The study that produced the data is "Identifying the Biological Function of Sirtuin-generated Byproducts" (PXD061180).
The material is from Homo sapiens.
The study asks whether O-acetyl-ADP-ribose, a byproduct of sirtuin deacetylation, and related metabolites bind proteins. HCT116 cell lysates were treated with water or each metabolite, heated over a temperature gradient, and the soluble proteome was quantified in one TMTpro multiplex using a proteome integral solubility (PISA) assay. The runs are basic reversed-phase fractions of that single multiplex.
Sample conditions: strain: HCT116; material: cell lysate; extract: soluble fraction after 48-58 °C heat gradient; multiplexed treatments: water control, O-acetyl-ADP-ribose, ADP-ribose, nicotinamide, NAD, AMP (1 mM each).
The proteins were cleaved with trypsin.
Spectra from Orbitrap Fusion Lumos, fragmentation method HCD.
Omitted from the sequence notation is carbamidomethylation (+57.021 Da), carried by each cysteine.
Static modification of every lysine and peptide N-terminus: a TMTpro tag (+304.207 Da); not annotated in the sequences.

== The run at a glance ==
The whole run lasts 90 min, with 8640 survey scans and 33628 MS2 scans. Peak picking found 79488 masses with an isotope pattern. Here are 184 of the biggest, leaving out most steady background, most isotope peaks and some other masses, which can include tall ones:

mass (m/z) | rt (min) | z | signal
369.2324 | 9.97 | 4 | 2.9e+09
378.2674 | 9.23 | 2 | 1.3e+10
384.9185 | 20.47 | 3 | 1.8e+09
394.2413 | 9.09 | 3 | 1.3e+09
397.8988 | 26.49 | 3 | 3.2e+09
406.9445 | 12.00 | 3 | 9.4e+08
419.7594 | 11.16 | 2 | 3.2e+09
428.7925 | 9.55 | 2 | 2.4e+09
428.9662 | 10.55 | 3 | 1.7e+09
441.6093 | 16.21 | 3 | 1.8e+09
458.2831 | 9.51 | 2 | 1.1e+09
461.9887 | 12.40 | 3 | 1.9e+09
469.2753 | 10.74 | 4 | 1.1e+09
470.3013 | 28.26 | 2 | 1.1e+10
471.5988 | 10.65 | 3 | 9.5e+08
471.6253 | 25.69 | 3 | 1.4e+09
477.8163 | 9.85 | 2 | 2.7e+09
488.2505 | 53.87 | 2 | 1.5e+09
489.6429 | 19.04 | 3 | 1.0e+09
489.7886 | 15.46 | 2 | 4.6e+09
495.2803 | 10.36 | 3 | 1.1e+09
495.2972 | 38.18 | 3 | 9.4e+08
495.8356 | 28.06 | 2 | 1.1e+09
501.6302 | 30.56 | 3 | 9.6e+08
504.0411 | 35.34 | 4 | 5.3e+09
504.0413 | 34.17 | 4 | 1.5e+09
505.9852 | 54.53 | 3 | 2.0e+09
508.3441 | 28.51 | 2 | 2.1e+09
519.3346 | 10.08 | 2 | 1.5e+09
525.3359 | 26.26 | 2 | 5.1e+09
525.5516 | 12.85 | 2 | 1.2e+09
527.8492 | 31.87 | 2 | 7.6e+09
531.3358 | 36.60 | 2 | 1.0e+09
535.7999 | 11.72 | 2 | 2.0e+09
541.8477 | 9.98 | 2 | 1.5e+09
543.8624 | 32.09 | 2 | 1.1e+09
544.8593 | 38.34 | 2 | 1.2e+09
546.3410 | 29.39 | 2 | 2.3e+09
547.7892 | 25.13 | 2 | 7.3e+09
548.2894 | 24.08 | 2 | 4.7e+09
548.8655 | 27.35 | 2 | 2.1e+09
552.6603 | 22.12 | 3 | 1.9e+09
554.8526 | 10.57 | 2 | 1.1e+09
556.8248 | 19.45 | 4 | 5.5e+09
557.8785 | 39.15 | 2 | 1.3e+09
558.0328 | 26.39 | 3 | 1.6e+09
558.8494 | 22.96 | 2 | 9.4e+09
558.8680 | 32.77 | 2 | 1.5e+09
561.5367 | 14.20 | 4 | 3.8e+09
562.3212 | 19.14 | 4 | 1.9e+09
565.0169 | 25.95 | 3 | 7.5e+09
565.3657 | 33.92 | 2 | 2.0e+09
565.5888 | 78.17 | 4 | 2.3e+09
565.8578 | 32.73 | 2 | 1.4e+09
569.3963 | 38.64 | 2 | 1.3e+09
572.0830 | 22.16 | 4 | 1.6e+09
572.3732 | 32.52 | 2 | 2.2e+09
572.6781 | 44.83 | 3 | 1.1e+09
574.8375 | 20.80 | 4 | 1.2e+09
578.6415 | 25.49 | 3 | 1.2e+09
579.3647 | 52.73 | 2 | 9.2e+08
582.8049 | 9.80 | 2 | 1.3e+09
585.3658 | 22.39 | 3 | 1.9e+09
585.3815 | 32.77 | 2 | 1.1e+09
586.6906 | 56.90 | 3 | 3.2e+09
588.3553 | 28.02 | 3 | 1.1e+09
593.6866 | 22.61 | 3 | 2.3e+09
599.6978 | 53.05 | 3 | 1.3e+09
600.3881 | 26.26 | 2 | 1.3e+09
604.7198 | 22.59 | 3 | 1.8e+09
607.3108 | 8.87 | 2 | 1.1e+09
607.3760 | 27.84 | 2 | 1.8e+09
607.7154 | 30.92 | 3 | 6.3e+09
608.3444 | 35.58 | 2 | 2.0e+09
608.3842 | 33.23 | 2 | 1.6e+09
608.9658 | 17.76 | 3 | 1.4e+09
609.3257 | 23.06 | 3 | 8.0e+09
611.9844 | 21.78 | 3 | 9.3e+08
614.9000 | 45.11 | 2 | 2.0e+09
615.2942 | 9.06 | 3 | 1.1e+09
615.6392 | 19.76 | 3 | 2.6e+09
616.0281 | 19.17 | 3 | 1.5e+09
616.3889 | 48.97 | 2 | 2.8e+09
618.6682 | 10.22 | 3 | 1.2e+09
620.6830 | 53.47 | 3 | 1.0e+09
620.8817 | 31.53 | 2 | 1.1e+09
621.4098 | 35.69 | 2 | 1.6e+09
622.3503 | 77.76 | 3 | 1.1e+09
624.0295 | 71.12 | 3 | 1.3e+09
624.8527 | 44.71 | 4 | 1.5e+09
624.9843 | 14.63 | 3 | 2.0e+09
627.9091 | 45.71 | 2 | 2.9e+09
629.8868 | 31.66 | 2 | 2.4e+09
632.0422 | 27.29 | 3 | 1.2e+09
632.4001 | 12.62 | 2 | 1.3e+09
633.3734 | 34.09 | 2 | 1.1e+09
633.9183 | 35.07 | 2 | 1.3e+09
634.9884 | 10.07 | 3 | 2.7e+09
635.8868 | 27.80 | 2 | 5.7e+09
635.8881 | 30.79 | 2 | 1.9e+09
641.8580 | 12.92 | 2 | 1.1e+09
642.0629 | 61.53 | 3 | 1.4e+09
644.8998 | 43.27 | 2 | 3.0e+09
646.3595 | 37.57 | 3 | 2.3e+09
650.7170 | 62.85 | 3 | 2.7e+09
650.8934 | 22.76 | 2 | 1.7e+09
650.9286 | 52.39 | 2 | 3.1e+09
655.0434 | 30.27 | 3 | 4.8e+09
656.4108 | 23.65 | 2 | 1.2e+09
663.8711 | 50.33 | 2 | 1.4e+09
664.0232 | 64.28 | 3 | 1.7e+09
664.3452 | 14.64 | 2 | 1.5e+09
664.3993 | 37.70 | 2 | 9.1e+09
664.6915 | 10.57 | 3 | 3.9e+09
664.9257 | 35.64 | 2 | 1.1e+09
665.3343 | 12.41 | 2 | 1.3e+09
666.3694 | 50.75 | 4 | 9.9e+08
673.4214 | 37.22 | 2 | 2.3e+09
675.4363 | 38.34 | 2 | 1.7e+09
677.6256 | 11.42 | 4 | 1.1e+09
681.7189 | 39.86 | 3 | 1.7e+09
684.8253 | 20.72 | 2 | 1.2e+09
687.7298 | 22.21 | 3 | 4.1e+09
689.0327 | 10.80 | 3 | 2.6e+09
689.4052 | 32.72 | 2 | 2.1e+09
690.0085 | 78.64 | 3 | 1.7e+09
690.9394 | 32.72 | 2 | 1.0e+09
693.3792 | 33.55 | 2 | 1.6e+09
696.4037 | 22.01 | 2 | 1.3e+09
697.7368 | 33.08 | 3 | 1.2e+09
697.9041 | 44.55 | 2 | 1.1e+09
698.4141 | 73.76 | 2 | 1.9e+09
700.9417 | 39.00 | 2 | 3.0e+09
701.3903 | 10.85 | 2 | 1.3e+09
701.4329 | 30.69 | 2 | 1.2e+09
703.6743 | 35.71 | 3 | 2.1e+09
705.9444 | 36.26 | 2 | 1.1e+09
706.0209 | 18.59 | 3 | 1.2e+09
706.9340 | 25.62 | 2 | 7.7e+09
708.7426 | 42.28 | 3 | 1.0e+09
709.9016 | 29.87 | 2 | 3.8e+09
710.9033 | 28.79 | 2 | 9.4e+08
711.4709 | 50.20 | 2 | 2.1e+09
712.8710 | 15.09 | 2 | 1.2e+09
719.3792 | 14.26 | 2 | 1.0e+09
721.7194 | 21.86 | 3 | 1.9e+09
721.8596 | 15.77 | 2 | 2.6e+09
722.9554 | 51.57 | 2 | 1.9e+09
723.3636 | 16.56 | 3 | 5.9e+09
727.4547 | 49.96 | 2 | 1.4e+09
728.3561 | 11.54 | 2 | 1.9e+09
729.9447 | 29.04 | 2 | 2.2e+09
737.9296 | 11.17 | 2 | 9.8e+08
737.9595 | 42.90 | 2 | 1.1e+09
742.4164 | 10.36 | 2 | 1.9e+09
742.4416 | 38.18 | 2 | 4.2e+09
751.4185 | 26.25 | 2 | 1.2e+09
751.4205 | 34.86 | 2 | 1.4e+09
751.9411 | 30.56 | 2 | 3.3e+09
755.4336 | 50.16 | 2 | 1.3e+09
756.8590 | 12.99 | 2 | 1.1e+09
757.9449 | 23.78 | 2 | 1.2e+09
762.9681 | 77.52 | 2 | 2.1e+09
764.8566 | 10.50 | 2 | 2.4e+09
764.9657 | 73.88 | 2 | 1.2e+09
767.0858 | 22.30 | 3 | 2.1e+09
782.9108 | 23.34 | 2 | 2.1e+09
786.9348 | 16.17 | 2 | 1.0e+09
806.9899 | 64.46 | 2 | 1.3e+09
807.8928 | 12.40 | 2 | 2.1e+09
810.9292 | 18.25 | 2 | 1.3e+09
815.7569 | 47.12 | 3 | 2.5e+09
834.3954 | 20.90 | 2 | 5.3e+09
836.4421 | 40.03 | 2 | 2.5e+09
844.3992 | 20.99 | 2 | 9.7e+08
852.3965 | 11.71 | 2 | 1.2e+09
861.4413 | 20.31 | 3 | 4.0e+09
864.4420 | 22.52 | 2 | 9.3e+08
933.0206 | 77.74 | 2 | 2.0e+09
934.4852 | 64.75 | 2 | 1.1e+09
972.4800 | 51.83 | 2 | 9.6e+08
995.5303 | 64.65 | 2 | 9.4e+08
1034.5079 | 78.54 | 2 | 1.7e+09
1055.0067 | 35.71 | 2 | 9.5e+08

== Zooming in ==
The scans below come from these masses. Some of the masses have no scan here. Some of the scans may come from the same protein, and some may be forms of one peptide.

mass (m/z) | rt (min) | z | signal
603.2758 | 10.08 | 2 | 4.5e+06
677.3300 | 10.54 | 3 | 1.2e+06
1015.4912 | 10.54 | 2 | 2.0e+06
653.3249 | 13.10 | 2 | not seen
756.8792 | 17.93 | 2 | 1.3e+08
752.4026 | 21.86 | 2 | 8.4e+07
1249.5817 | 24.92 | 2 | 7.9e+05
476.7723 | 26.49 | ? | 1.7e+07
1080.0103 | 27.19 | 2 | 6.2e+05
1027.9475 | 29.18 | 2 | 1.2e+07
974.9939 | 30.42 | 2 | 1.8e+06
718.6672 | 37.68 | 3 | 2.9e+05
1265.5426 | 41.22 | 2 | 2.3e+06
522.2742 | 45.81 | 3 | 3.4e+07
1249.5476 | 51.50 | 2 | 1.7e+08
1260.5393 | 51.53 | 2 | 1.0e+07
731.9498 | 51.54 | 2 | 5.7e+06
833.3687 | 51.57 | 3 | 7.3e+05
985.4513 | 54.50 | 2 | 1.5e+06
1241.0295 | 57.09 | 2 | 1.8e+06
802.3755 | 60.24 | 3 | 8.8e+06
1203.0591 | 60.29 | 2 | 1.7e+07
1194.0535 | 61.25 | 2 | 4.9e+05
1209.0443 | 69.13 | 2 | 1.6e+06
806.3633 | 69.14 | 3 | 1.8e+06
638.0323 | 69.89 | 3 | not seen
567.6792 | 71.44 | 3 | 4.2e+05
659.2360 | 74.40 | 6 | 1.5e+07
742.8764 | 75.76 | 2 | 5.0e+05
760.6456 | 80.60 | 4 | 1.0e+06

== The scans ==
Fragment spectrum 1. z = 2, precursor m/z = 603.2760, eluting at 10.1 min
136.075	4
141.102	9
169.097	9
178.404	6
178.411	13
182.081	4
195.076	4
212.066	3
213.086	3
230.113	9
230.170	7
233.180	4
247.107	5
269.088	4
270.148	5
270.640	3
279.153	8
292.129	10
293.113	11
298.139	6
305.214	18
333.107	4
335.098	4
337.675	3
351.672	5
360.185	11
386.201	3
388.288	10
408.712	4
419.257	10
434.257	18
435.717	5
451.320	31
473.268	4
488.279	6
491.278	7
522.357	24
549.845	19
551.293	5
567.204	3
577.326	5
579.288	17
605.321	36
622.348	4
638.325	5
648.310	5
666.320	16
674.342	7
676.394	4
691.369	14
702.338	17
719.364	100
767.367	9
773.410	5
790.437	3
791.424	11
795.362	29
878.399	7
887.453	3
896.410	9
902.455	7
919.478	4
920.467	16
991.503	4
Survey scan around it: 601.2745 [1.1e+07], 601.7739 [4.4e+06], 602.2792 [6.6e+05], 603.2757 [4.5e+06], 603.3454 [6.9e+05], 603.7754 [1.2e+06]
Likeliest peptide: NCSETQY
Confidence: 99%
Not ruled out: none
Protein: 14-3-3 protein gamma (YWHAG, P61981)
Fragment matches: 182.081 [y1+], 419.257 [b1+], 579.288 [b2+], 666.320 [b3+], 795.362 [b4+], 896.410 [b5+], 292.129 [y2-H2O+], 293.113 [y2-NH3+], 648.310 [b3-H2O+], 878.399 [b5-H2O+], 551.293 [a2+], 638.325 [a3+], 767.367 [a4+], 136.075 [imm(Y)], 305.214 [whole tag]

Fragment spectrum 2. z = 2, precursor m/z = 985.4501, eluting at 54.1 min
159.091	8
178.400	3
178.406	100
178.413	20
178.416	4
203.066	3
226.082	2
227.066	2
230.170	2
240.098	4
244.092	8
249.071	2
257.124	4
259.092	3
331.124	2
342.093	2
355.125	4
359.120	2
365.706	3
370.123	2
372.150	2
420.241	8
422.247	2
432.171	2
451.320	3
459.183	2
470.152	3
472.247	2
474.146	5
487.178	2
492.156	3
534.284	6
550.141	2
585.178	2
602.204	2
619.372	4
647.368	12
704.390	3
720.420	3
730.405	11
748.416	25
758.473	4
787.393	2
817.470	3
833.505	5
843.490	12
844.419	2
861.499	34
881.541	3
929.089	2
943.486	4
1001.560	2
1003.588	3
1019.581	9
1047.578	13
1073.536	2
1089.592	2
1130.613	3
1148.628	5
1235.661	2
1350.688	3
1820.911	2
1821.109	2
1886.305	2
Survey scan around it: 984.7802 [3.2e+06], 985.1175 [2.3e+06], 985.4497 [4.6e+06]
Likeliest peptide: DNLTLWTSDQQDDD
Confidence: 99%
Not ruled out: none
Protein: 14-3-3 protein gamma (YWHAG, P61981)
Fragment matches: 249.071 [y2+], 492.156 [y4+], 420.241 [b1+], 534.284 [b2+], 647.368 [b3+], 748.416 [b4+], 861.499 [b5+], 1047.578 [b6+], 1148.628 [b7+], 1235.661 [b8+], 1350.688 [b9+], 474.146 [y4-H2O+], 602.204 [y5-H2O+], 730.405 [b4-H2O+], 843.490 [b5-H2O+], 1130.613 [b7-H2O+], 619.372 [a3+], 720.420 [a4+], 833.505 [a5+], 1019.581 [a6+], 331.124 [internal SDQ], 359.120 [internal QDD], 372.150 [internal DQQ], 432.171 [internal TSDQ], 459.183 [internal SDQQ], 487.178 [internal DQQD], 159.091 [imm(W)]

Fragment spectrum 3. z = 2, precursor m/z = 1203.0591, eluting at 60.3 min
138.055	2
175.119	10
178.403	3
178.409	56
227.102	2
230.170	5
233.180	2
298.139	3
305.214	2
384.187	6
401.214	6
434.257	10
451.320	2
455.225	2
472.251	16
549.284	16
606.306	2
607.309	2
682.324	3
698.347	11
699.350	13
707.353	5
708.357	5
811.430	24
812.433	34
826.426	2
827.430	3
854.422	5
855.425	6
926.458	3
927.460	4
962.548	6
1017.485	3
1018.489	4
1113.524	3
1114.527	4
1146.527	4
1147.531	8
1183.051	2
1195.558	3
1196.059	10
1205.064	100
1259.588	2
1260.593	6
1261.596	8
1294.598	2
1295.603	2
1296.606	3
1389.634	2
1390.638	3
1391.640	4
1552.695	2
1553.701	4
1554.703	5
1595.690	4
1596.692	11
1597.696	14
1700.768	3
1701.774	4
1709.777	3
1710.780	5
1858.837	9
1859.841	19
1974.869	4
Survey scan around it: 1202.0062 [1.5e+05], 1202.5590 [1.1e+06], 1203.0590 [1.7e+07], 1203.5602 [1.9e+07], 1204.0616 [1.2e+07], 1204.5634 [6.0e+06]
Likeliest peptide: EDGTFYEFGEDIPEAPER
Confidence: 99%
Not ruled out: none
Protein: Asparagine--tRNA ligase, cytoplasmic (NARS1, O43776)
Fragment matches: 175.119 [y1+], 401.214 [y3+], 472.251 [y4+], 698.347 [y6+], 811.430 [y7+], 926.458 [y8+], 1259.588 [y11+], 434.257 [b1+], 549.284 [b2+], 606.306 [b3+], 707.353 [b4+], 854.422 [b5+], 1017.485 [b6+], 1146.527 [b7+], 384.187 [y3-NH3+], 455.225 [y4-NH3+], 826.426 [a5+], 298.139 [internal PEA], 305.214 [whole tag]

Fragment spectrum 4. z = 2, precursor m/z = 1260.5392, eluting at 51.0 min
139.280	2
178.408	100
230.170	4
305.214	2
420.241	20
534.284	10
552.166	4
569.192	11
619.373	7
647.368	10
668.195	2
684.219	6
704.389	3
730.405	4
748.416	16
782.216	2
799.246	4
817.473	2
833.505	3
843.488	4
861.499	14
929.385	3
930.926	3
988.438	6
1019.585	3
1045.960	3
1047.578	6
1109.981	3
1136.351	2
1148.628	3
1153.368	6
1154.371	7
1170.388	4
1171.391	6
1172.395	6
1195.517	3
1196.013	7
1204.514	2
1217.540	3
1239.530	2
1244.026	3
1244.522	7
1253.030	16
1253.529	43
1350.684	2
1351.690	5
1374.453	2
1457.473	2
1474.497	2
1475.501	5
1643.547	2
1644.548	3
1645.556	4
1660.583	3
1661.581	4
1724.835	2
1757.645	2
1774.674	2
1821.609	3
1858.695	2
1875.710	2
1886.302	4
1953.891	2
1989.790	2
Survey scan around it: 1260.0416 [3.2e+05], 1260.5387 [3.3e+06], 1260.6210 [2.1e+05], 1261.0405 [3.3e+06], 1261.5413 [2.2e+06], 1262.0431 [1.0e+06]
Compared with scan 2, this peptide measures about 550.18 Da heavier. Shared peaks include that scan's b1+, b2+, b3+, b4+, b5+, b6+, b7+ and b9+. Moved by the same mass: scan 2's y2+ to 799.246 (y8+ here).
Likeliest peptide: DNLTLWTSDQQDDDGGEGNN with a sodium ion in place of a proton (+21.982 Da) (unlocalised)
Confidence: 90%
Not ruled out: none
Protein: 14-3-3 protein gamma (YWHAG, P61981)
Fragment matches: 569.192 [y6+], 684.219 [y7+], 799.246 [y8+], 1170.388 [y11+], 420.241 [b1+], 534.284 [b2+], 647.368 [b3+], 748.416 [b4+], 861.499 [b5+], 1047.578 [b6+], 1148.628 [b7+], 1350.684 [b9+], 552.166 [y6-NH3+], 782.216 [y8-NH3+], 1153.368 [y11-NH3+], 730.405 [b4-H2O+], 843.488 [b5-H2O+], 619.373 [a3+], 833.505 [a5+], 1019.585 [a6+], 305.214 [whole tag], 1154.371 [y11-NH3+ 13C], 1171.391 [y11+ 13C], 1172.395 [y11+ 13C2]

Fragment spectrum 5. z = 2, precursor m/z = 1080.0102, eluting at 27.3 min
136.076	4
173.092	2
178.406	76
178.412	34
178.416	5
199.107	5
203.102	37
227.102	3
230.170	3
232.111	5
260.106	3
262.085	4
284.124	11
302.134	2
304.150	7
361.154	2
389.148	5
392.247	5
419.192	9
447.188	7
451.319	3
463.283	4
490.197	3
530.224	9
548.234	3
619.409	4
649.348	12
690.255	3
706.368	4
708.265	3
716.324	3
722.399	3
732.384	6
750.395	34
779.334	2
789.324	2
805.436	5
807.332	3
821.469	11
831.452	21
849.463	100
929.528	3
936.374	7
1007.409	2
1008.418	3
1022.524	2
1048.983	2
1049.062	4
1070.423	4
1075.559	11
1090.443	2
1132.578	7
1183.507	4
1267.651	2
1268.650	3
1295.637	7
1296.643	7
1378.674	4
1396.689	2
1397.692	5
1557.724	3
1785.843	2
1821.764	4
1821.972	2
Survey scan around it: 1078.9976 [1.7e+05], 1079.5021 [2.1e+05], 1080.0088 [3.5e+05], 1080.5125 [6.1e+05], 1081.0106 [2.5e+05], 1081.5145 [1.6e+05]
Likeliest peptide: SAGETVPEGYTCVEATPS
Confidence: 99%
Not ruled out: none
Protein: DENN domain-containing protein 4C (DENND4C, Q5VZ89)
Fragment matches: 203.102 [y2+], 304.150 [y3+], 392.247 [b1+], 463.283 [b2+], 649.348 [b4+], 750.395 [b5+], 849.463 [b6+], 1075.559 [b8+], 1132.578 [b9+], 1295.637 [b10+], 1396.689 [b11+], 732.384 [b5-H2O+], 831.452 [b6-H2O+], 1378.674 [b11-H2O+], 722.399 [a5+], 821.469 [a6+], 1267.651 [a10+], 173.092 [internal AT], 199.107 [internal TP], 227.102 [internal PE], 232.111 [internal CV-CO], 260.106 [internal CV], 262.085 [internal TC], 284.124 [internal PEG], 302.134 [internal EAT], 361.154 [internal TCV], 389.148 [internal CVE], 447.188 [internal PEGY], 490.197 [internal TCVE], 548.234 [internal PEGYT], 708.265 [internal PEGYTC], 136.076 [imm(Y)], 1268.650 [a10+ 13C], 1296.643 [b10+ 13C]

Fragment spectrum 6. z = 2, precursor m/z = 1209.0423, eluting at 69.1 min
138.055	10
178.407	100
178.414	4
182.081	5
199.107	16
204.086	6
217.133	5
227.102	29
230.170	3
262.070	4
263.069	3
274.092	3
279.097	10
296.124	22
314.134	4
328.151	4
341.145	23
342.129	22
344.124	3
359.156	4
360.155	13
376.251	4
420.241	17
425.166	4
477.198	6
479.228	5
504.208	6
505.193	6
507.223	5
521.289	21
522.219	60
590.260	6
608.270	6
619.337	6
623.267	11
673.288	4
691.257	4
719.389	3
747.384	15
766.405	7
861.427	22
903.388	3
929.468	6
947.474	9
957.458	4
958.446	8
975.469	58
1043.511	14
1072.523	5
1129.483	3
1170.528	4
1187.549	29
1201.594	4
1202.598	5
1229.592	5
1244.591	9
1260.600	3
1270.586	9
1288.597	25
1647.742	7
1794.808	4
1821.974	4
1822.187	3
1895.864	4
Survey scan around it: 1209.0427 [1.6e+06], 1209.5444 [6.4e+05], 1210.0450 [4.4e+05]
Likeliest peptide: DTPENNPDTPFDFTPENY
Confidence: 99%
Not ruled out: none
Protein: NADH dehydrogenase [ubiquinone] flavoprotein 2, mitochondrial (NDUFV2, P19404)
Fragment matches: 182.081 [y1+], 296.124 [y2+], 425.166 [y3+], 522.219 [y4+], 623.267 [y5+], 1129.483 [y9+], 420.241 [b1+], 521.289 [b2+], 747.384 [b4+], 861.427 [b5+], 975.469 [b6+], 1072.523 [b7+], 1187.549 [b8+], 1288.597 [b9+], 1647.742 [b12+], 1794.808 [b13+], 1895.864 [b14+], 279.097 [y2-NH3+], 504.208 [y4-H2O+], 505.193 [y4-NH3+], 957.458 [b6-H2O+], 958.446 [b6-NH3+], 1170.528 [b8-NH3+], 1270.586 [b9-H2O+], 719.389 [a4+], 947.474 [a6+], 1260.600 [a9+], 199.107 [internal TP], 227.102 [internal PE], 314.134 [internal PDT], 328.151 [internal TPE], 341.145 [internal PEN], 360.155 [internal PFD], 507.223 [internal PFDF], 608.270 [internal PFDFT]

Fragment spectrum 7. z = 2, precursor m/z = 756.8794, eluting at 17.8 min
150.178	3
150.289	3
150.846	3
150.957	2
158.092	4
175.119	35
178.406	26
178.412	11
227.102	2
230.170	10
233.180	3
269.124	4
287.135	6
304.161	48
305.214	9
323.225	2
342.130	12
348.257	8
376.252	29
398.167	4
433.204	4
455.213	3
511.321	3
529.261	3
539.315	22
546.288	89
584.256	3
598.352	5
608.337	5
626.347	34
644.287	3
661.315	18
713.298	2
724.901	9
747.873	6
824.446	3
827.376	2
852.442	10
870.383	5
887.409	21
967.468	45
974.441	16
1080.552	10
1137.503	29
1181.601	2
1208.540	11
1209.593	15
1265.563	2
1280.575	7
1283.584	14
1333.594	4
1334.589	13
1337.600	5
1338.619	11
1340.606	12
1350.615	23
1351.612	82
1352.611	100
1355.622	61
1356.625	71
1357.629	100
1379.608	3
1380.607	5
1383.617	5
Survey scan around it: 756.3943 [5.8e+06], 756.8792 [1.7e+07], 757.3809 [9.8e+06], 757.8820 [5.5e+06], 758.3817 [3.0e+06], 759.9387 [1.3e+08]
Likeliest peptide: AYSPEDLEER
Confidence: 99%
Not ruled out: none
Protein: Gem-associated protein 6 (GEMIN6, Q8WXD5)
Fragment matches: 175.119 [y1+], 304.161 [y2+], 433.204 [y3+], 546.288 [y4+], 661.315 [y5+], 887.409 [y7+], 974.441 [y8+], 1137.503 [y9+], 376.252 [b1+], 539.315 [b2+], 626.347 [b3+], 852.442 [b5+], 967.468 [b6+], 1080.552 [b7+], 1209.593 [b8+], 158.092 [y1-NH3+], 287.135 [y2-NH3+], 529.261 [y4-NH3+], 644.287 [y5-NH3+], 870.383 [y7-NH3+], 608.337 [b3-H2O+], 348.257 [a1+], 511.321 [a2+], 598.352 [a3+], 824.446 [a5+], 1181.601 [a8+], 747.873 [prec-H2O++], 227.102 [internal PE], 342.130 [internal PED], 455.213 [internal PEDL], 584.256 [internal PEDLE], 713.298 [internal PEDLEE], 305.214 [whole tag]

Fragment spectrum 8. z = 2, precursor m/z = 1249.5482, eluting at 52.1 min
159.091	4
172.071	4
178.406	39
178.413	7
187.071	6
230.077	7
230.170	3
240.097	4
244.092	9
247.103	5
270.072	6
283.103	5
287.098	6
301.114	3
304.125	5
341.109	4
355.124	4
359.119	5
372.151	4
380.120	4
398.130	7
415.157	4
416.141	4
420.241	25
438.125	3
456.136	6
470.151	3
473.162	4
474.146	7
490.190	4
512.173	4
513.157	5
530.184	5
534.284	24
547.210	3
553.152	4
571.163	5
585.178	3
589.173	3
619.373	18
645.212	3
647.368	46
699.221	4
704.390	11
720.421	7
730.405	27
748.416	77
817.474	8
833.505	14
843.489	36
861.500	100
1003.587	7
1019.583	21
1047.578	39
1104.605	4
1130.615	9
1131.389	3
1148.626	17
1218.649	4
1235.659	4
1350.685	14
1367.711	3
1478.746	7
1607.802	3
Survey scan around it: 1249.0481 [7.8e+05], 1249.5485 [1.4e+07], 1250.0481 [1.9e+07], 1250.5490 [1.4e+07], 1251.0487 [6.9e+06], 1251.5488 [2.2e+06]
Relative to scan 4, the neutral mass is about 21.98 Da lighter. Recurring here: that scan's b1+, b2+, b3+, b4+, b5+, b6+, b7+ and b9+. Shifted by that mass: that scan's y6+ to 547.210.
Likeliest peptide: DNLTLWTSDQQDDDGGEGNN
Confidence: 99%
Not ruled out: none
Protein: 14-3-3 protein gamma (YWHAG, P61981)
Fragment matches: 247.103 [y2+], 304.125 [y3+], 490.190 [y5+], 547.210 [y6+], 420.241 [b1+], 534.284 [b2+], 647.368 [b3+], 748.416 [b4+], 861.500 [b5+], 1047.578 [b6+], 1148.626 [b7+], 1235.659 [b8+], 1350.685 [b9+], 1478.746 [b10+], 230.077 [y2-NH3+], 287.098 [y3-NH3+], 415.157 [y4-H2O+], 416.141 [y4-NH3+], 473.162 [y5-NH3+], 530.184 [y6-NH3+], 645.212 [y7-NH3+], 1131.389 [y11-NH3+], 730.405 [b4-H2O+], 843.489 [b5-H2O+], 1130.615 [b7-H2O+], 619.373 [a3+], 720.421 [a4+], 833.505 [a5+], 1019.583 [a6+], 172.071 [internal GN], 187.071 [internal GE], 244.092 [internal DQ], 283.103 [internal EGN-H2O], 301.114 [internal EGN], 359.119 [internal QDD], 372.151 [internal DQQ], 474.146 [internal QDDD], 159.091 [imm(W)]

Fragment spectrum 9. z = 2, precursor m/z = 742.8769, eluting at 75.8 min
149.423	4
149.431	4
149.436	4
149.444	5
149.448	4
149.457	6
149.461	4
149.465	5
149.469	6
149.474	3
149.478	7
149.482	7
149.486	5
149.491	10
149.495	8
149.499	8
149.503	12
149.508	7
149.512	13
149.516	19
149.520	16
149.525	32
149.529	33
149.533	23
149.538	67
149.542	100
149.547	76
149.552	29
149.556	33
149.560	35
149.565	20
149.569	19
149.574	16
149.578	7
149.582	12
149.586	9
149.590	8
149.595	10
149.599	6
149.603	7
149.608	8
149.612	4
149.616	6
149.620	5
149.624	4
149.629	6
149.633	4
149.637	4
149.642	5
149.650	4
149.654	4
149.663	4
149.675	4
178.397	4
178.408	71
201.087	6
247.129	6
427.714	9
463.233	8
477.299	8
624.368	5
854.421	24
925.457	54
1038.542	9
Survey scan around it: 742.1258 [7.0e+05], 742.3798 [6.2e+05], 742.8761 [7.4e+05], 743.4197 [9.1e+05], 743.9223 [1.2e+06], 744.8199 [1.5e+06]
Likeliest peptide: TAFDDAIAELD
Confidence: 75%
Not ruled out: none
Protein: 14-3-3 protein gamma (YWHAG, P61981), if the peptide is right
Fragment matches: 247.129 [y2+], 477.299 [b2+], 624.368 [b3+], 854.421 [b5+], 925.457 [b6+], 1038.542 [b7+]

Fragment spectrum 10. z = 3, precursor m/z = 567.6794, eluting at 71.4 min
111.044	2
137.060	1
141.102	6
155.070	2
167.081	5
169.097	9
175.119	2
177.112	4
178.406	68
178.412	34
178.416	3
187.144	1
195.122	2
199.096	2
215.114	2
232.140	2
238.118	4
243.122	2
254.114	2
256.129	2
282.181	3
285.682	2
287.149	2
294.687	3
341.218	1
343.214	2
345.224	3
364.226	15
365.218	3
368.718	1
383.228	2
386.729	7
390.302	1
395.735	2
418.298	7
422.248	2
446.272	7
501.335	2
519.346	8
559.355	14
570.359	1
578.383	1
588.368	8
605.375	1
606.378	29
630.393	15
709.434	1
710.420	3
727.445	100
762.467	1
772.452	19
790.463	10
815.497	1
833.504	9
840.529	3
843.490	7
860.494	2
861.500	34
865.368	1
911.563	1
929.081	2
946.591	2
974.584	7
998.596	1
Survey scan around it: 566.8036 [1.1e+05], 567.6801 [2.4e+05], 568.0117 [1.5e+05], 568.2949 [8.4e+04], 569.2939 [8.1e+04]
Likeliest peptide: LTSPSAIPAITIGR
Confidence: 99%
Not ruled out: none
Protein: Transportin-2 (TNPO2, O14787)
Fragment matches: 175.119 [y1+], 232.140 [y2+], 345.224 [y3+], 446.272 [y4+], 559.355 [y5+], 630.393 [y6+], 727.445 [y7+], 364.226 [y7++], 840.529 [y8+], 911.563 [y9+], 998.596 [y10+], 418.298 [b1+], 519.346 [b2+], 606.378 [b3+], 790.463 [b5+], 861.500 [b6+], 974.584 [b7+], 215.114 [y2-NH3+], 709.434 [y7-H2O+], 710.420 [y7-NH3+], 501.335 [b2-H2O+], 588.368 [b3-H2O+], 772.452 [b5-H2O+], 843.490 [b6-H2O+], 390.302 [a1+], 578.383 [a3+], 762.467 [a5+], 833.504 [a6+], 946.591 [a7+], 141.102 [internal PA-CO], 169.097 [internal PA], 238.118 [internal PSA-H2O], 256.129 [internal PSA], 282.181 [internal AIP], 383.228 [internal PAIT]

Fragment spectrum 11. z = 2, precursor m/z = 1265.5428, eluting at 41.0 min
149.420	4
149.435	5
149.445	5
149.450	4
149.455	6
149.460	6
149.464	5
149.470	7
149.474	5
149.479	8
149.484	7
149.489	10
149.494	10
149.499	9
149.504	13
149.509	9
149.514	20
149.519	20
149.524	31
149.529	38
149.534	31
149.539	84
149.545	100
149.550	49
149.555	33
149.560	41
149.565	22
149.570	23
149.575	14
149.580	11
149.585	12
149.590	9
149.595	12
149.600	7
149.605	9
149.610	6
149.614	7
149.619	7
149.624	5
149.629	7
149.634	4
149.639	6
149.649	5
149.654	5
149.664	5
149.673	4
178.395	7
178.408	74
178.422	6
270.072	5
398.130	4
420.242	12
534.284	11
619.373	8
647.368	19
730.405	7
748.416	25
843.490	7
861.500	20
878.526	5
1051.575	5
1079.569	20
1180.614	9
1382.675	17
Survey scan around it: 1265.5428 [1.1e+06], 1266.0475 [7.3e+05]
Likeliest peptide: DNLTLW(+31.99)TSDQQDDDGGEGNN
Confidence: 40%
Not ruled out: none
Protein: 14-3-3 protein gamma (YWHAG, P61981), if the peptide is right
Fragment matches: 420.242 [b1+], 534.284 [b2+], 647.368 [b3+], 748.416 [b4+], 861.500 [b5+], 1079.569 [b6+], 1180.614 [b7+], 1382.675 [b9+], 730.405 [b4-H2O+], 843.490 [b5-H2O+], 619.373 [a3+], 1051.575 [a6+]

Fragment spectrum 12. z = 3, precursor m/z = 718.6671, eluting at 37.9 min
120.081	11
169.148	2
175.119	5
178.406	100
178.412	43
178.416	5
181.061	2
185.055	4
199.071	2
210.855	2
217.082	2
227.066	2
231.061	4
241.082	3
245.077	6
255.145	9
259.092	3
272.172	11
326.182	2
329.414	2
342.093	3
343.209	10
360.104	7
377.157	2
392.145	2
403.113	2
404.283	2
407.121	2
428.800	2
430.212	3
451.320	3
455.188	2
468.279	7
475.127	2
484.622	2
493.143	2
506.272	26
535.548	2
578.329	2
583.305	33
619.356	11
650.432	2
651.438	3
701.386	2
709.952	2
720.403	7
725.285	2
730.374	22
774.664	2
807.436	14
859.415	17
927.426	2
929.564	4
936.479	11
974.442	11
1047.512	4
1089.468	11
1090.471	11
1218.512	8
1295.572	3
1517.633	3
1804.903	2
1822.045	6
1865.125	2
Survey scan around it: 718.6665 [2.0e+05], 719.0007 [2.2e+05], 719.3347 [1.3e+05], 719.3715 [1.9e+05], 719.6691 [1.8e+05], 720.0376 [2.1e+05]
Likeliest peptide: YDFEDDEESTIYAPR
Confidence: 99%
Not ruled out: none
Protein: F-box only protein 38 (FBXO38, Q6PIJ6)
Fragment matches: 175.119 [y1+], 272.172 [y2+], 343.209 [y3+], 506.272 [y4+], 619.356 [y5+], 720.403 [y6+], 807.436 [y7+], 936.479 [y8+], 1295.572 [y11+], 468.279 [b1+], 583.305 [b2+], 730.374 [b3+], 859.415 [b4+], 974.442 [b5+], 1089.468 [b6+], 1218.512 [b7+], 255.145 [y2-NH3+], 326.182 [y3-NH3+], 1047.512 [y9-H2O+], 1517.633 [b10-H2O+], 199.071 [internal ES-H2O], 217.082 [internal ES], 227.066 [internal ED-H2O], 231.061 [internal DD], 241.082 [internal EE-H2O], 245.077 [internal ED], 259.092 [internal EE], 342.093 [internal EDD-H2O], 360.104 [internal EDD], 392.145 [internal DFE], 120.081 [imm(F)], 1090.471 [b6+ 13C]

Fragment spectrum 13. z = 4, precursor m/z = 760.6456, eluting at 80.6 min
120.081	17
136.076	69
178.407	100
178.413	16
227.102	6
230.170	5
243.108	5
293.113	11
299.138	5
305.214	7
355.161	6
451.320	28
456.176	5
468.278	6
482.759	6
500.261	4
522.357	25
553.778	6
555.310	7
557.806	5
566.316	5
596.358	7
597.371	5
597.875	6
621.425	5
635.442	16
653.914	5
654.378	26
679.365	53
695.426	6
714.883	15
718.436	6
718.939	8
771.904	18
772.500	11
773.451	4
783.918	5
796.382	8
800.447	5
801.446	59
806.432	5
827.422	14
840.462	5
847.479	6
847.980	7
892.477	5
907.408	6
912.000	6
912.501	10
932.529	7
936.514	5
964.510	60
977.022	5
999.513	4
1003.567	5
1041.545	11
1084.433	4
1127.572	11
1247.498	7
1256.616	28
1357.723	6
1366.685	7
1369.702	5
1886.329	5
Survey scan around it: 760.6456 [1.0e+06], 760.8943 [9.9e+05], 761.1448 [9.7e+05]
Likeliest peptide: YSVFYYEIQNAPEQACHLAK
Confidence: 99%
Not ruled out: none
Protein: 14-3-3 protein gamma (YWHAG, P61981)
Fragment matches: 451.320 [y1+], 522.357 [y2+], 635.442 [y3+], 772.500 [y4+], 932.529 [y5+], 1003.567 [y6+], 566.316 [y7++], 1357.723 [y9+], 679.365 [y9++], 714.883 [y10++], 771.904 [y11++], 892.477 [y13++], 468.278 [b1+], 555.310 [b2+], 654.378 [b3+], 801.446 [b4+], 964.510 [b5+], 1127.572 [b6+], 1256.616 [b7+], 1369.702 [b8+], 557.806 [y7-NH3++], 827.422 [y12-NH3++], 773.451 [a4+], 936.514 [a5+], 227.102 [internal PE], 243.108 [internal QN], 293.113 [internal YE], 355.161 [internal PEQ], 456.176 [internal YYE], 120.081 [imm(F)], 136.076 [imm(Y)], 305.214 [whole tag]

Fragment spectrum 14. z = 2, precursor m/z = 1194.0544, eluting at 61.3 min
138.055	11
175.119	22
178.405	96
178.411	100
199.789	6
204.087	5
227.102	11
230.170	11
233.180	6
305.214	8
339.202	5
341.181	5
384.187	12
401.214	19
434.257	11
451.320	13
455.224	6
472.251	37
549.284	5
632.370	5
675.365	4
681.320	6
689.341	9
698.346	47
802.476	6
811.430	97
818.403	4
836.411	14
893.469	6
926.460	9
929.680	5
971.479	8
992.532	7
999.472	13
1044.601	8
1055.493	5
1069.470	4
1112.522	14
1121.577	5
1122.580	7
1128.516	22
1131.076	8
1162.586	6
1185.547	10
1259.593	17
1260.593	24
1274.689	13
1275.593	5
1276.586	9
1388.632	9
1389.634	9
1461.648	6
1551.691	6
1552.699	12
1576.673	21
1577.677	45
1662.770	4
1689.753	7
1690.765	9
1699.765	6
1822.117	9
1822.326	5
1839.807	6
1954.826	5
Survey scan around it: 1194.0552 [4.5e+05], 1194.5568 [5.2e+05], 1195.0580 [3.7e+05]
Compared with scan 3, this peptide measures about 18.01 Da lighter. Recurring here: that scan's b2+, y1+, y3+, y4+, y6+, y7+, y8+ and y11+. Shifted by that mass: scan 3's b4+ to 689.341, b5+ to 836.411, b6+ to 999.472, b7+ to 1128.516.
Likeliest peptide: EDGT(-18.01)FYEFGEDIPEAPER
Confidence: 80%
Not ruled out: ED(-18.01)GTFYEFGEDIPEAPER (5%)
Positional isomers that this scan does not fully resolve.
Protein: Asparagine--tRNA ligase, cytoplasmic (NARS1, O43776)
Fragment matches, taking the likeliest candidate: 175.119 [y1+], 401.214 [y3+], 472.251 [y4+], 698.346 [y6+], 811.430 [y7+], 926.460 [y8+], 1055.493 [y9+], 1112.522 [y10+], 1259.593 [y11+], 1388.632 [y12+], 1551.691 [y13+], 434.257 [b1+], 549.284 [b2+], 689.341 [b4+], 836.411 [b5+], 999.472 [b6+], 1128.516 [b7+], 1275.593 [b8+], 1461.648 [b10+], 1576.673 [b11+], 1689.753 [b12+], 384.187 [y3-NH3+], 455.224 [y4-NH3+], 681.320 [y6-NH3+], 818.403 [b5-H2O+], 971.479 [a6+], 1185.547 [prec-NH3++], 227.102 [internal PE], 305.214 [whole tag], 1260.593 [y11+ 13C], 1389.634 [y12+ 13C], 1690.765 [b12+ 13C]

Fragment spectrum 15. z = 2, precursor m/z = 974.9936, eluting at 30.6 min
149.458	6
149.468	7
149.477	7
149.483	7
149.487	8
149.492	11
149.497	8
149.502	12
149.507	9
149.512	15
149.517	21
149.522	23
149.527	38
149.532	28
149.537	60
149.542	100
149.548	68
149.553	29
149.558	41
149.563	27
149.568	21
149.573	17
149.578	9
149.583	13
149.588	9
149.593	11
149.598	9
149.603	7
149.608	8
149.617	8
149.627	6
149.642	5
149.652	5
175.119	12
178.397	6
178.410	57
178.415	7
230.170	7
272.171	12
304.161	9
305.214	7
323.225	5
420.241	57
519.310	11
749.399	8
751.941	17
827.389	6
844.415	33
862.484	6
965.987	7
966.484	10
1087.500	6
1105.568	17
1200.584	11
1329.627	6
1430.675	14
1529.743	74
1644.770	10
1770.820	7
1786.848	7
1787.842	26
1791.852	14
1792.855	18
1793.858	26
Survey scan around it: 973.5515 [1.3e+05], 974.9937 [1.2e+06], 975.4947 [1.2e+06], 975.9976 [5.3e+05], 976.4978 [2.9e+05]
Likeliest peptide: N(+0.98)VTELNEPLSNEER
Confidence: 99%
Not ruled out: none
Protein: 14-3-3 protein gamma (YWHAG, P61981)
Fragment matches: 175.119 [y1+], 304.161 [y2+], 844.415 [y7+], 1087.500 [y9+], 1200.584 [y10+], 1329.627 [y11+], 1430.675 [y12+], 1529.743 [y13+], 420.241 [b1+], 519.310 [b2+], 749.399 [b4+], 862.484 [b5+], 1105.568 [b7+], 827.389 [y7-NH3+], 965.987 [prec-H2O++], 966.484 [prec-NH3++], 305.214 [whole tag]

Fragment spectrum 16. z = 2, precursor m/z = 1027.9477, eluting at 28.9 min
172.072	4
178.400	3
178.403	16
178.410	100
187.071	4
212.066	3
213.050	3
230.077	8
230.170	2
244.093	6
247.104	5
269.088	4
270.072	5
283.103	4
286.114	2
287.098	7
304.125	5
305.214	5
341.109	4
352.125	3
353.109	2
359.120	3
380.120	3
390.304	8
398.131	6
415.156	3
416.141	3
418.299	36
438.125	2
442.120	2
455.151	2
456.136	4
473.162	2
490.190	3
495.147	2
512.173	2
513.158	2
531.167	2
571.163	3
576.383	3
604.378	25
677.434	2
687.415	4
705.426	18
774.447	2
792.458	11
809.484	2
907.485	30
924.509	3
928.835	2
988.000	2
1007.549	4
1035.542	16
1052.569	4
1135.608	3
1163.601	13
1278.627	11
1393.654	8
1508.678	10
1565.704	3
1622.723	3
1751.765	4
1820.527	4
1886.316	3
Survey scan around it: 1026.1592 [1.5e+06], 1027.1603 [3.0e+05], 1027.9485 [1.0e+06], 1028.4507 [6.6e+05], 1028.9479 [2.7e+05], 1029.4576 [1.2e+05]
Against scan 8, the neutral mass is about 443.20 Da lighter. Recurring here: that scan's y2+, y3+ and y5+. Moved by the same mass: scan 8's b5+ to 418.299 (b1+ here), b6+ to 604.378 (b2+ here), b7+ to 705.426 (b3+ here), b8+ to 792.458 (b4+ here), b9+ to 907.485 (b5+ here).
Likeliest peptide: LWTSDQQDDDGGEGNN
Confidence: 99%
Not ruled out: none
Protein: 14-3-3 protein gamma (YWHAG, P61981)
Fragment matches: 247.104 [y2+], 304.125 [y3+], 490.190 [y5+], 418.299 [b1+], 604.378 [b2+], 705.426 [b3+], 792.458 [b4+], 907.485 [b5+], 1035.542 [b6+], 1163.601 [b7+], 1278.627 [b8+], 1393.654 [b9+], 1508.678 [b10+], 1565.704 [b11+], 1622.723 [b12+], 1751.765 [b13+], 230.077 [y2-NH3+], 286.114 [y3-H2O+], 287.098 [y3-NH3+], 415.156 [y4-H2O+], 416.141 [y4-NH3+], 473.162 [y5-NH3+], 687.415 [b3-H2O+], 774.447 [b4-H2O+], 390.304 [a1+], 576.383 [a2+], 677.434 [a3+], 1007.549 [a6+], 1135.608 [a7+], 172.072 [internal GN], 187.071 [internal GE], 244.093 [internal DQ], 359.120 [internal QDD], 305.214 [whole tag]

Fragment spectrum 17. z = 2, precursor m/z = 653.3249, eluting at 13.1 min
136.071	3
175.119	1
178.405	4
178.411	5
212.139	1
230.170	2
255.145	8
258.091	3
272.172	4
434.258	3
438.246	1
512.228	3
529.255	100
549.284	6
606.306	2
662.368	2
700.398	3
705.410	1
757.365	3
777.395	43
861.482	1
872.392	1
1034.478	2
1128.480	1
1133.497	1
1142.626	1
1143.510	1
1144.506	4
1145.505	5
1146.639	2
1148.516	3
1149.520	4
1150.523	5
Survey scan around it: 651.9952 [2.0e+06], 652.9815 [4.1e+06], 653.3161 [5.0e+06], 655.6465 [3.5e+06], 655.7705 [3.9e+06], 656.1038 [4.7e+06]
Likeliest peptide: EDLDPCPR
Confidence: 99%
Not ruled out: none
Protein: DNA endonuclease RBBP8 (RBBP8, Q99708)
Fragment matches: 175.119 [y1+], 272.172 [y2+], 529.255 [y4+], 757.365 [y6+], 872.392 [y7+], 434.258 [b1+], 549.284 [b2+], 662.368 [b3+], 777.395 [b4+], 1034.478 [b6+], 255.145 [y2-NH3+], 512.228 [y4-NH3+], 258.091 [internal PC]

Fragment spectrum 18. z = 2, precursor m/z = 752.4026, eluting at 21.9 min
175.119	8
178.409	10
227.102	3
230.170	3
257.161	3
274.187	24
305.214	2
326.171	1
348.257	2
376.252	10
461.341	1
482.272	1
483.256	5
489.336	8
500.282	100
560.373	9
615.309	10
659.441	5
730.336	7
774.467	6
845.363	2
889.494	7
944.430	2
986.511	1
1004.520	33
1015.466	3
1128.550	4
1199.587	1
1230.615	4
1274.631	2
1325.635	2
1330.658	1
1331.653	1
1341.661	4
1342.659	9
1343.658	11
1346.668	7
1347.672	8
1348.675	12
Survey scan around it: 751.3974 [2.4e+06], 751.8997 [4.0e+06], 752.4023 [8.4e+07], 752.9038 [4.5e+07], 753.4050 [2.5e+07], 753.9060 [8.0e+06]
Likeliest peptide: ALAVDDDPEVR
Confidence: 99%
Not ruled out: none
Protein: Transportin-2 (TNPO2, O14787)
Fragment matches: 175.119 [y1+], 274.187 [y2+], 500.282 [y4+], 615.309 [y5+], 730.336 [y6+], 845.363 [y7+], 944.430 [y8+], 1015.466 [y9+], 1128.550 [y10+], 376.252 [b1+], 489.336 [b2+], 560.373 [b3+], 659.441 [b4+], 774.467 [b5+], 889.494 [b6+], 1004.520 [b7+], 1230.615 [b9+], 257.161 [y2-NH3+], 482.272 [y4-H2O+], 483.256 [y4-NH3+], 986.511 [b7-H2O+], 348.257 [a1+], 461.341 [a2+], 227.102 [internal PE], 326.171 [internal PEV], 305.214 [whole tag]

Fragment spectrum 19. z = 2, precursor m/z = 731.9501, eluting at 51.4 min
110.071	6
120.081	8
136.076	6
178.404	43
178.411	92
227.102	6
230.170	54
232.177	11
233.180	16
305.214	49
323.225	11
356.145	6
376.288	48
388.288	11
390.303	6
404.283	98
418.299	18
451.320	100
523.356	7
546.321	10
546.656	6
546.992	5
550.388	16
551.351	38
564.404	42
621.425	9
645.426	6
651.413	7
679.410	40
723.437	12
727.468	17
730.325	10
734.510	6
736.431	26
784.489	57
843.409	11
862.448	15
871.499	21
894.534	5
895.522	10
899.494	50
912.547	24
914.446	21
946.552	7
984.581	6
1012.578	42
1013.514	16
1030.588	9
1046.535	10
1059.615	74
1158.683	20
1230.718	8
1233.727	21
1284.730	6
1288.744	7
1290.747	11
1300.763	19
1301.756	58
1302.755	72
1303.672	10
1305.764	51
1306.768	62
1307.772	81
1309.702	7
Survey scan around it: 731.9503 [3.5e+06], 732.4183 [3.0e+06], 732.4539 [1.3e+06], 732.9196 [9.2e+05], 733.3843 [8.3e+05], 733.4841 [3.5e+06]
Likeliest peptide: VFQGYLK
Confidence: 99%
Not ruled out: none
Protein: Long-chain-fatty-acid--CoA ligase 1 (ACSL1, P33121)
Fragment matches: 451.320 [y1+], 564.404 [y2+], 727.468 [y3+], 784.489 [y4+], 912.547 [y5+], 1059.615 [y6+], 404.283 [b1+], 551.351 [b2+], 679.410 [b3+], 736.431 [b4+], 899.494 [b5+], 1012.578 [b6+], 895.522 [y5-NH3+], 376.288 [a1+], 523.356 [a2+], 651.413 [a3+], 871.499 [a5+], 984.581 [a6+], 723.437 [prec-NH3++], 120.081 [imm(F)], 136.076 [imm(Y)], 305.214 [whole tag]

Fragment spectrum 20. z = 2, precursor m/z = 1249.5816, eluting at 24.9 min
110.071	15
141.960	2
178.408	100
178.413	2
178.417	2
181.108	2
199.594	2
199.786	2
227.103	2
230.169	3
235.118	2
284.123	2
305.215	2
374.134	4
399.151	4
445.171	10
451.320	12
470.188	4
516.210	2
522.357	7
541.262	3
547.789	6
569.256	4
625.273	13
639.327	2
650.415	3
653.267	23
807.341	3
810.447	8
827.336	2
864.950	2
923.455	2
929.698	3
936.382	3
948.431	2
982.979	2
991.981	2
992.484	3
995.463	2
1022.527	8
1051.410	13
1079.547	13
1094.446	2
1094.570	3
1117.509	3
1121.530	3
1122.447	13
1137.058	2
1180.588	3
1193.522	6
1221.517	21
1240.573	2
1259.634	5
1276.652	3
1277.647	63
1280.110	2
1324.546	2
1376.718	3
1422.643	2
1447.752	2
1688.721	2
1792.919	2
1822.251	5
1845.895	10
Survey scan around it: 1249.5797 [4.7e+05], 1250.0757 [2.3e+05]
Likeliest peptide: no peptide assigned

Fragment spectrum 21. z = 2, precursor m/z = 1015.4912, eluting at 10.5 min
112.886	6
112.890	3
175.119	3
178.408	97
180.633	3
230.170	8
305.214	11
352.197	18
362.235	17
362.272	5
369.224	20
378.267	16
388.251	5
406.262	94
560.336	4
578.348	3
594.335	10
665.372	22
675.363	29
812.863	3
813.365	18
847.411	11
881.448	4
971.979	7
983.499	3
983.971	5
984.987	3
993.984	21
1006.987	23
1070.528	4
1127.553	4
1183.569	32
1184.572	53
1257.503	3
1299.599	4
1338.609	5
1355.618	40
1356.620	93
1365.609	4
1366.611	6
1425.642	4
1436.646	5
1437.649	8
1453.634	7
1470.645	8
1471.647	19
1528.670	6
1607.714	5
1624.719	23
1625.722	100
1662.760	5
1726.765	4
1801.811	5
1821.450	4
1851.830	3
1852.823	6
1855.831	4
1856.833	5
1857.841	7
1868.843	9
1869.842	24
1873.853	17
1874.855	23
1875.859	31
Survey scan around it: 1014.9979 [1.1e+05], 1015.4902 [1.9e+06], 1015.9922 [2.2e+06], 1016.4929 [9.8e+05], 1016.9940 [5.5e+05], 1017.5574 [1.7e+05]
Likeliest peptide: TPGN(+0.98)GDGGSTSEAPQPPR
Confidence: 99%
Not ruled out: none
Protein: Mortality factor 4-like protein 2 (MORF4L2, Q15014)
Fragment matches: 175.119 [y1+], 369.224 [y3+], 594.335 [y5+], 665.372 [y6+], 881.448 [y8+], 1183.569 [y12+], 1355.618 [y14+], 1470.645 [y15+], 1624.719 [y17+], 812.863 [y17++], 406.262 [b1+], 560.336 [b3+], 675.363 [b4+], 847.411 [b6+], 1365.609 [b12+], 1436.646 [b13+], 352.197 [y3-NH3+], 378.267 [a1+], 305.214 [whole tag], 1366.611 [b12+ 13C], 1437.649 [b13+ 13C]

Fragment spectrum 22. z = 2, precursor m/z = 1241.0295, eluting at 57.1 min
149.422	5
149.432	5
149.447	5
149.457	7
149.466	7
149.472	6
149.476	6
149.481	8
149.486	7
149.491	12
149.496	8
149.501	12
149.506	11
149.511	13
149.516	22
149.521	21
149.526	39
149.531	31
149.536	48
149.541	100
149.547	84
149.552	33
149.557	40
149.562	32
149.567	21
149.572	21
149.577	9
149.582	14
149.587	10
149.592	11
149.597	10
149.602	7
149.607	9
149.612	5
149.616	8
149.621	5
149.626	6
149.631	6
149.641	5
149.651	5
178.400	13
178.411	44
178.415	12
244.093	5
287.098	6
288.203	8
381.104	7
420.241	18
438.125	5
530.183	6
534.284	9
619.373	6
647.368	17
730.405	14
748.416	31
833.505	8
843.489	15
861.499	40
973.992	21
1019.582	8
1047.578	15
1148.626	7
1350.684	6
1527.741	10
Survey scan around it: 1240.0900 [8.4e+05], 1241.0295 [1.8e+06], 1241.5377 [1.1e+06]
Likeliest peptide: DNLTLWTSDQQDDDGGEGN(-17.03)N
Confidence: 30%
Not ruled out: DNLTLWTSDQQDDDGGEGNN(-17.03) (30%); DNLTLWTSDQ(-17.03)QDDDGGEGNN (5%); DNLTLWTSDQQ(-17.03)DDDGGEGNN (5%)
Positional isomers that this scan does not fully resolve.
Protein: 14-3-3 protein gamma (YWHAG, P61981), if the peptide is right
Fragment matches, taking the likeliest candidate: 287.098 [y3+], 530.183 [y6+], 420.241 [b1+], 534.284 [b2+], 647.368 [b3+], 748.416 [b4+], 861.499 [b5+], 1047.578 [b6+], 1148.626 [b7+], 1350.684 [b9+], 730.405 [b4-H2O+], 843.489 [b5-H2O+], 619.373 [a3+], 833.505 [a5+], 1019.582 [a6+]

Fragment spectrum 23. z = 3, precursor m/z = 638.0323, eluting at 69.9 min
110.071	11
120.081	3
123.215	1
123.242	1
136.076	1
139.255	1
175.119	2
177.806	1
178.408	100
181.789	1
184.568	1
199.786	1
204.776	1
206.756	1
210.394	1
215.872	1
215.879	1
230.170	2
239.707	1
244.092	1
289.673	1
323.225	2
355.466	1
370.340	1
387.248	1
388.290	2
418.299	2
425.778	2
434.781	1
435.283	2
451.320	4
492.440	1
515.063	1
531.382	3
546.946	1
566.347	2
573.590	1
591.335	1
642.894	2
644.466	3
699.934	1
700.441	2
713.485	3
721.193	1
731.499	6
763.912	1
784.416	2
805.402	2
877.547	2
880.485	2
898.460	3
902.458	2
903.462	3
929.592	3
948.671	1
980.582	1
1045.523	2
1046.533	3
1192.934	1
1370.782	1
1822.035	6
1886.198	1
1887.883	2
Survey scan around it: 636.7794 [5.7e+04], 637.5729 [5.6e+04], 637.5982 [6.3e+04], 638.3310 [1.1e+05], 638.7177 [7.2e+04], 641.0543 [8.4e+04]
Likeliest peptide: no reliable match

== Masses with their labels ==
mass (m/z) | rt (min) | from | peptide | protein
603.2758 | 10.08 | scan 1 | NCSETQY | YWHAG
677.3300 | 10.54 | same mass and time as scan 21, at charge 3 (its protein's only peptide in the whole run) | TPGN(+0.98)GDGGSTSEAPQPPR | MORF4L2 (rests on one peptide)
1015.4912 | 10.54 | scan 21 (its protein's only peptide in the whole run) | TPGN(+0.98)GDGGSTSEAPQPPR | MORF4L2 (rests on one peptide)
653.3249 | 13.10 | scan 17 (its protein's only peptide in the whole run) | EDLDPCPR | RBBP8 (rests on one peptide)
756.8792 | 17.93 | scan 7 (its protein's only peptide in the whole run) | AYSPEDLEER | GEMIN6 (rests on one peptide)
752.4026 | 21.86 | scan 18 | ALAVDDDPEVR | TNPO2
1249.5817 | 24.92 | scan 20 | not assigned | -
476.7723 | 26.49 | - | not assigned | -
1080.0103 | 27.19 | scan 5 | SAGETVPEGYTCVEATPS | DENND4C
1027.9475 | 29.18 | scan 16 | LWTSDQQDDDGGEGNN | YWHAG
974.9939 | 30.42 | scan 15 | N(+0.98)VTELNEPLSNEER | YWHAG
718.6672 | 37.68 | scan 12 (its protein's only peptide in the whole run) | YDFEDDEESTIYAPR | FBXO38 (rests on one peptide)
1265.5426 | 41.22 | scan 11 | DNLTLW(+31.99)TSDQQDDDGGEGNN (only a guess) | YWHAG, if the peptide is right
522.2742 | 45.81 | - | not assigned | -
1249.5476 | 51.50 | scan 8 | DNLTLWTSDQQDDDGGEGNN | YWHAG
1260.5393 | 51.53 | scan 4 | DNLTLWTSDQQDDDGGEGNN with a sodium ion in place of a proton (+21.982 Da); the site is not settled | YWHAG
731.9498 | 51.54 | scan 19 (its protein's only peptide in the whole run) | VFQGYLK | ACSL1 (rests on one peptide)
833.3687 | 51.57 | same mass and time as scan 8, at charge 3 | DNLTLWTSDQQDDDGGEGNN | YWHAG
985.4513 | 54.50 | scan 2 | DNLTLWTSDQQDDD | YWHAG
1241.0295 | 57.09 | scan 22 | DNLTLWTSDQQDDDGGEGN(-17.03)N (only a guess) | YWHAG, if the peptide is right
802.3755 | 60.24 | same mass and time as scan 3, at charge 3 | EDGTFYEFGEDIPEAPER | NARS1
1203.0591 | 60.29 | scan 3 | EDGTFYEFGEDIPEAPER | NARS1
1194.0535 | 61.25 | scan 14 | EDGT(-18.01)FYEFGEDIPEAPER (site uncertain) | NARS1
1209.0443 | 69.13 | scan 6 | DTPENNPDTPFDFTPENY | NDUFV2
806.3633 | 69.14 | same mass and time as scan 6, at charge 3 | DTPENNPDTPFDFTPENY | NDUFV2
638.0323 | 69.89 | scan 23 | not assigned | -
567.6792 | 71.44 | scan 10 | LTSPSAIPAITIGR | TNPO2
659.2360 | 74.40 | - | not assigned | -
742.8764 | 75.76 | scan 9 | TAFDDAIAELD (uncertain) | YWHAG, if the peptide is right
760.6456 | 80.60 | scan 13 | YSVFYYEIQNAPEQACHLAK | YWHAG

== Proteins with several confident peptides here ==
- Scans 1, 2, 4, 8, 13, 15 and 16: 6 peptides of 14-3-3 protein gamma (YWHAG, P61981). These scans cover residues 29-42, 111-117, 179-198 and 228-247 of its 247 residues. Scans 9, 11 and 22 may belong here too.
- Scans 10 and 18: 2 peptides of Transportin-2 (TNPO2, O14787). These scans cover residues 220-230 and 771-784 of its 897 residues.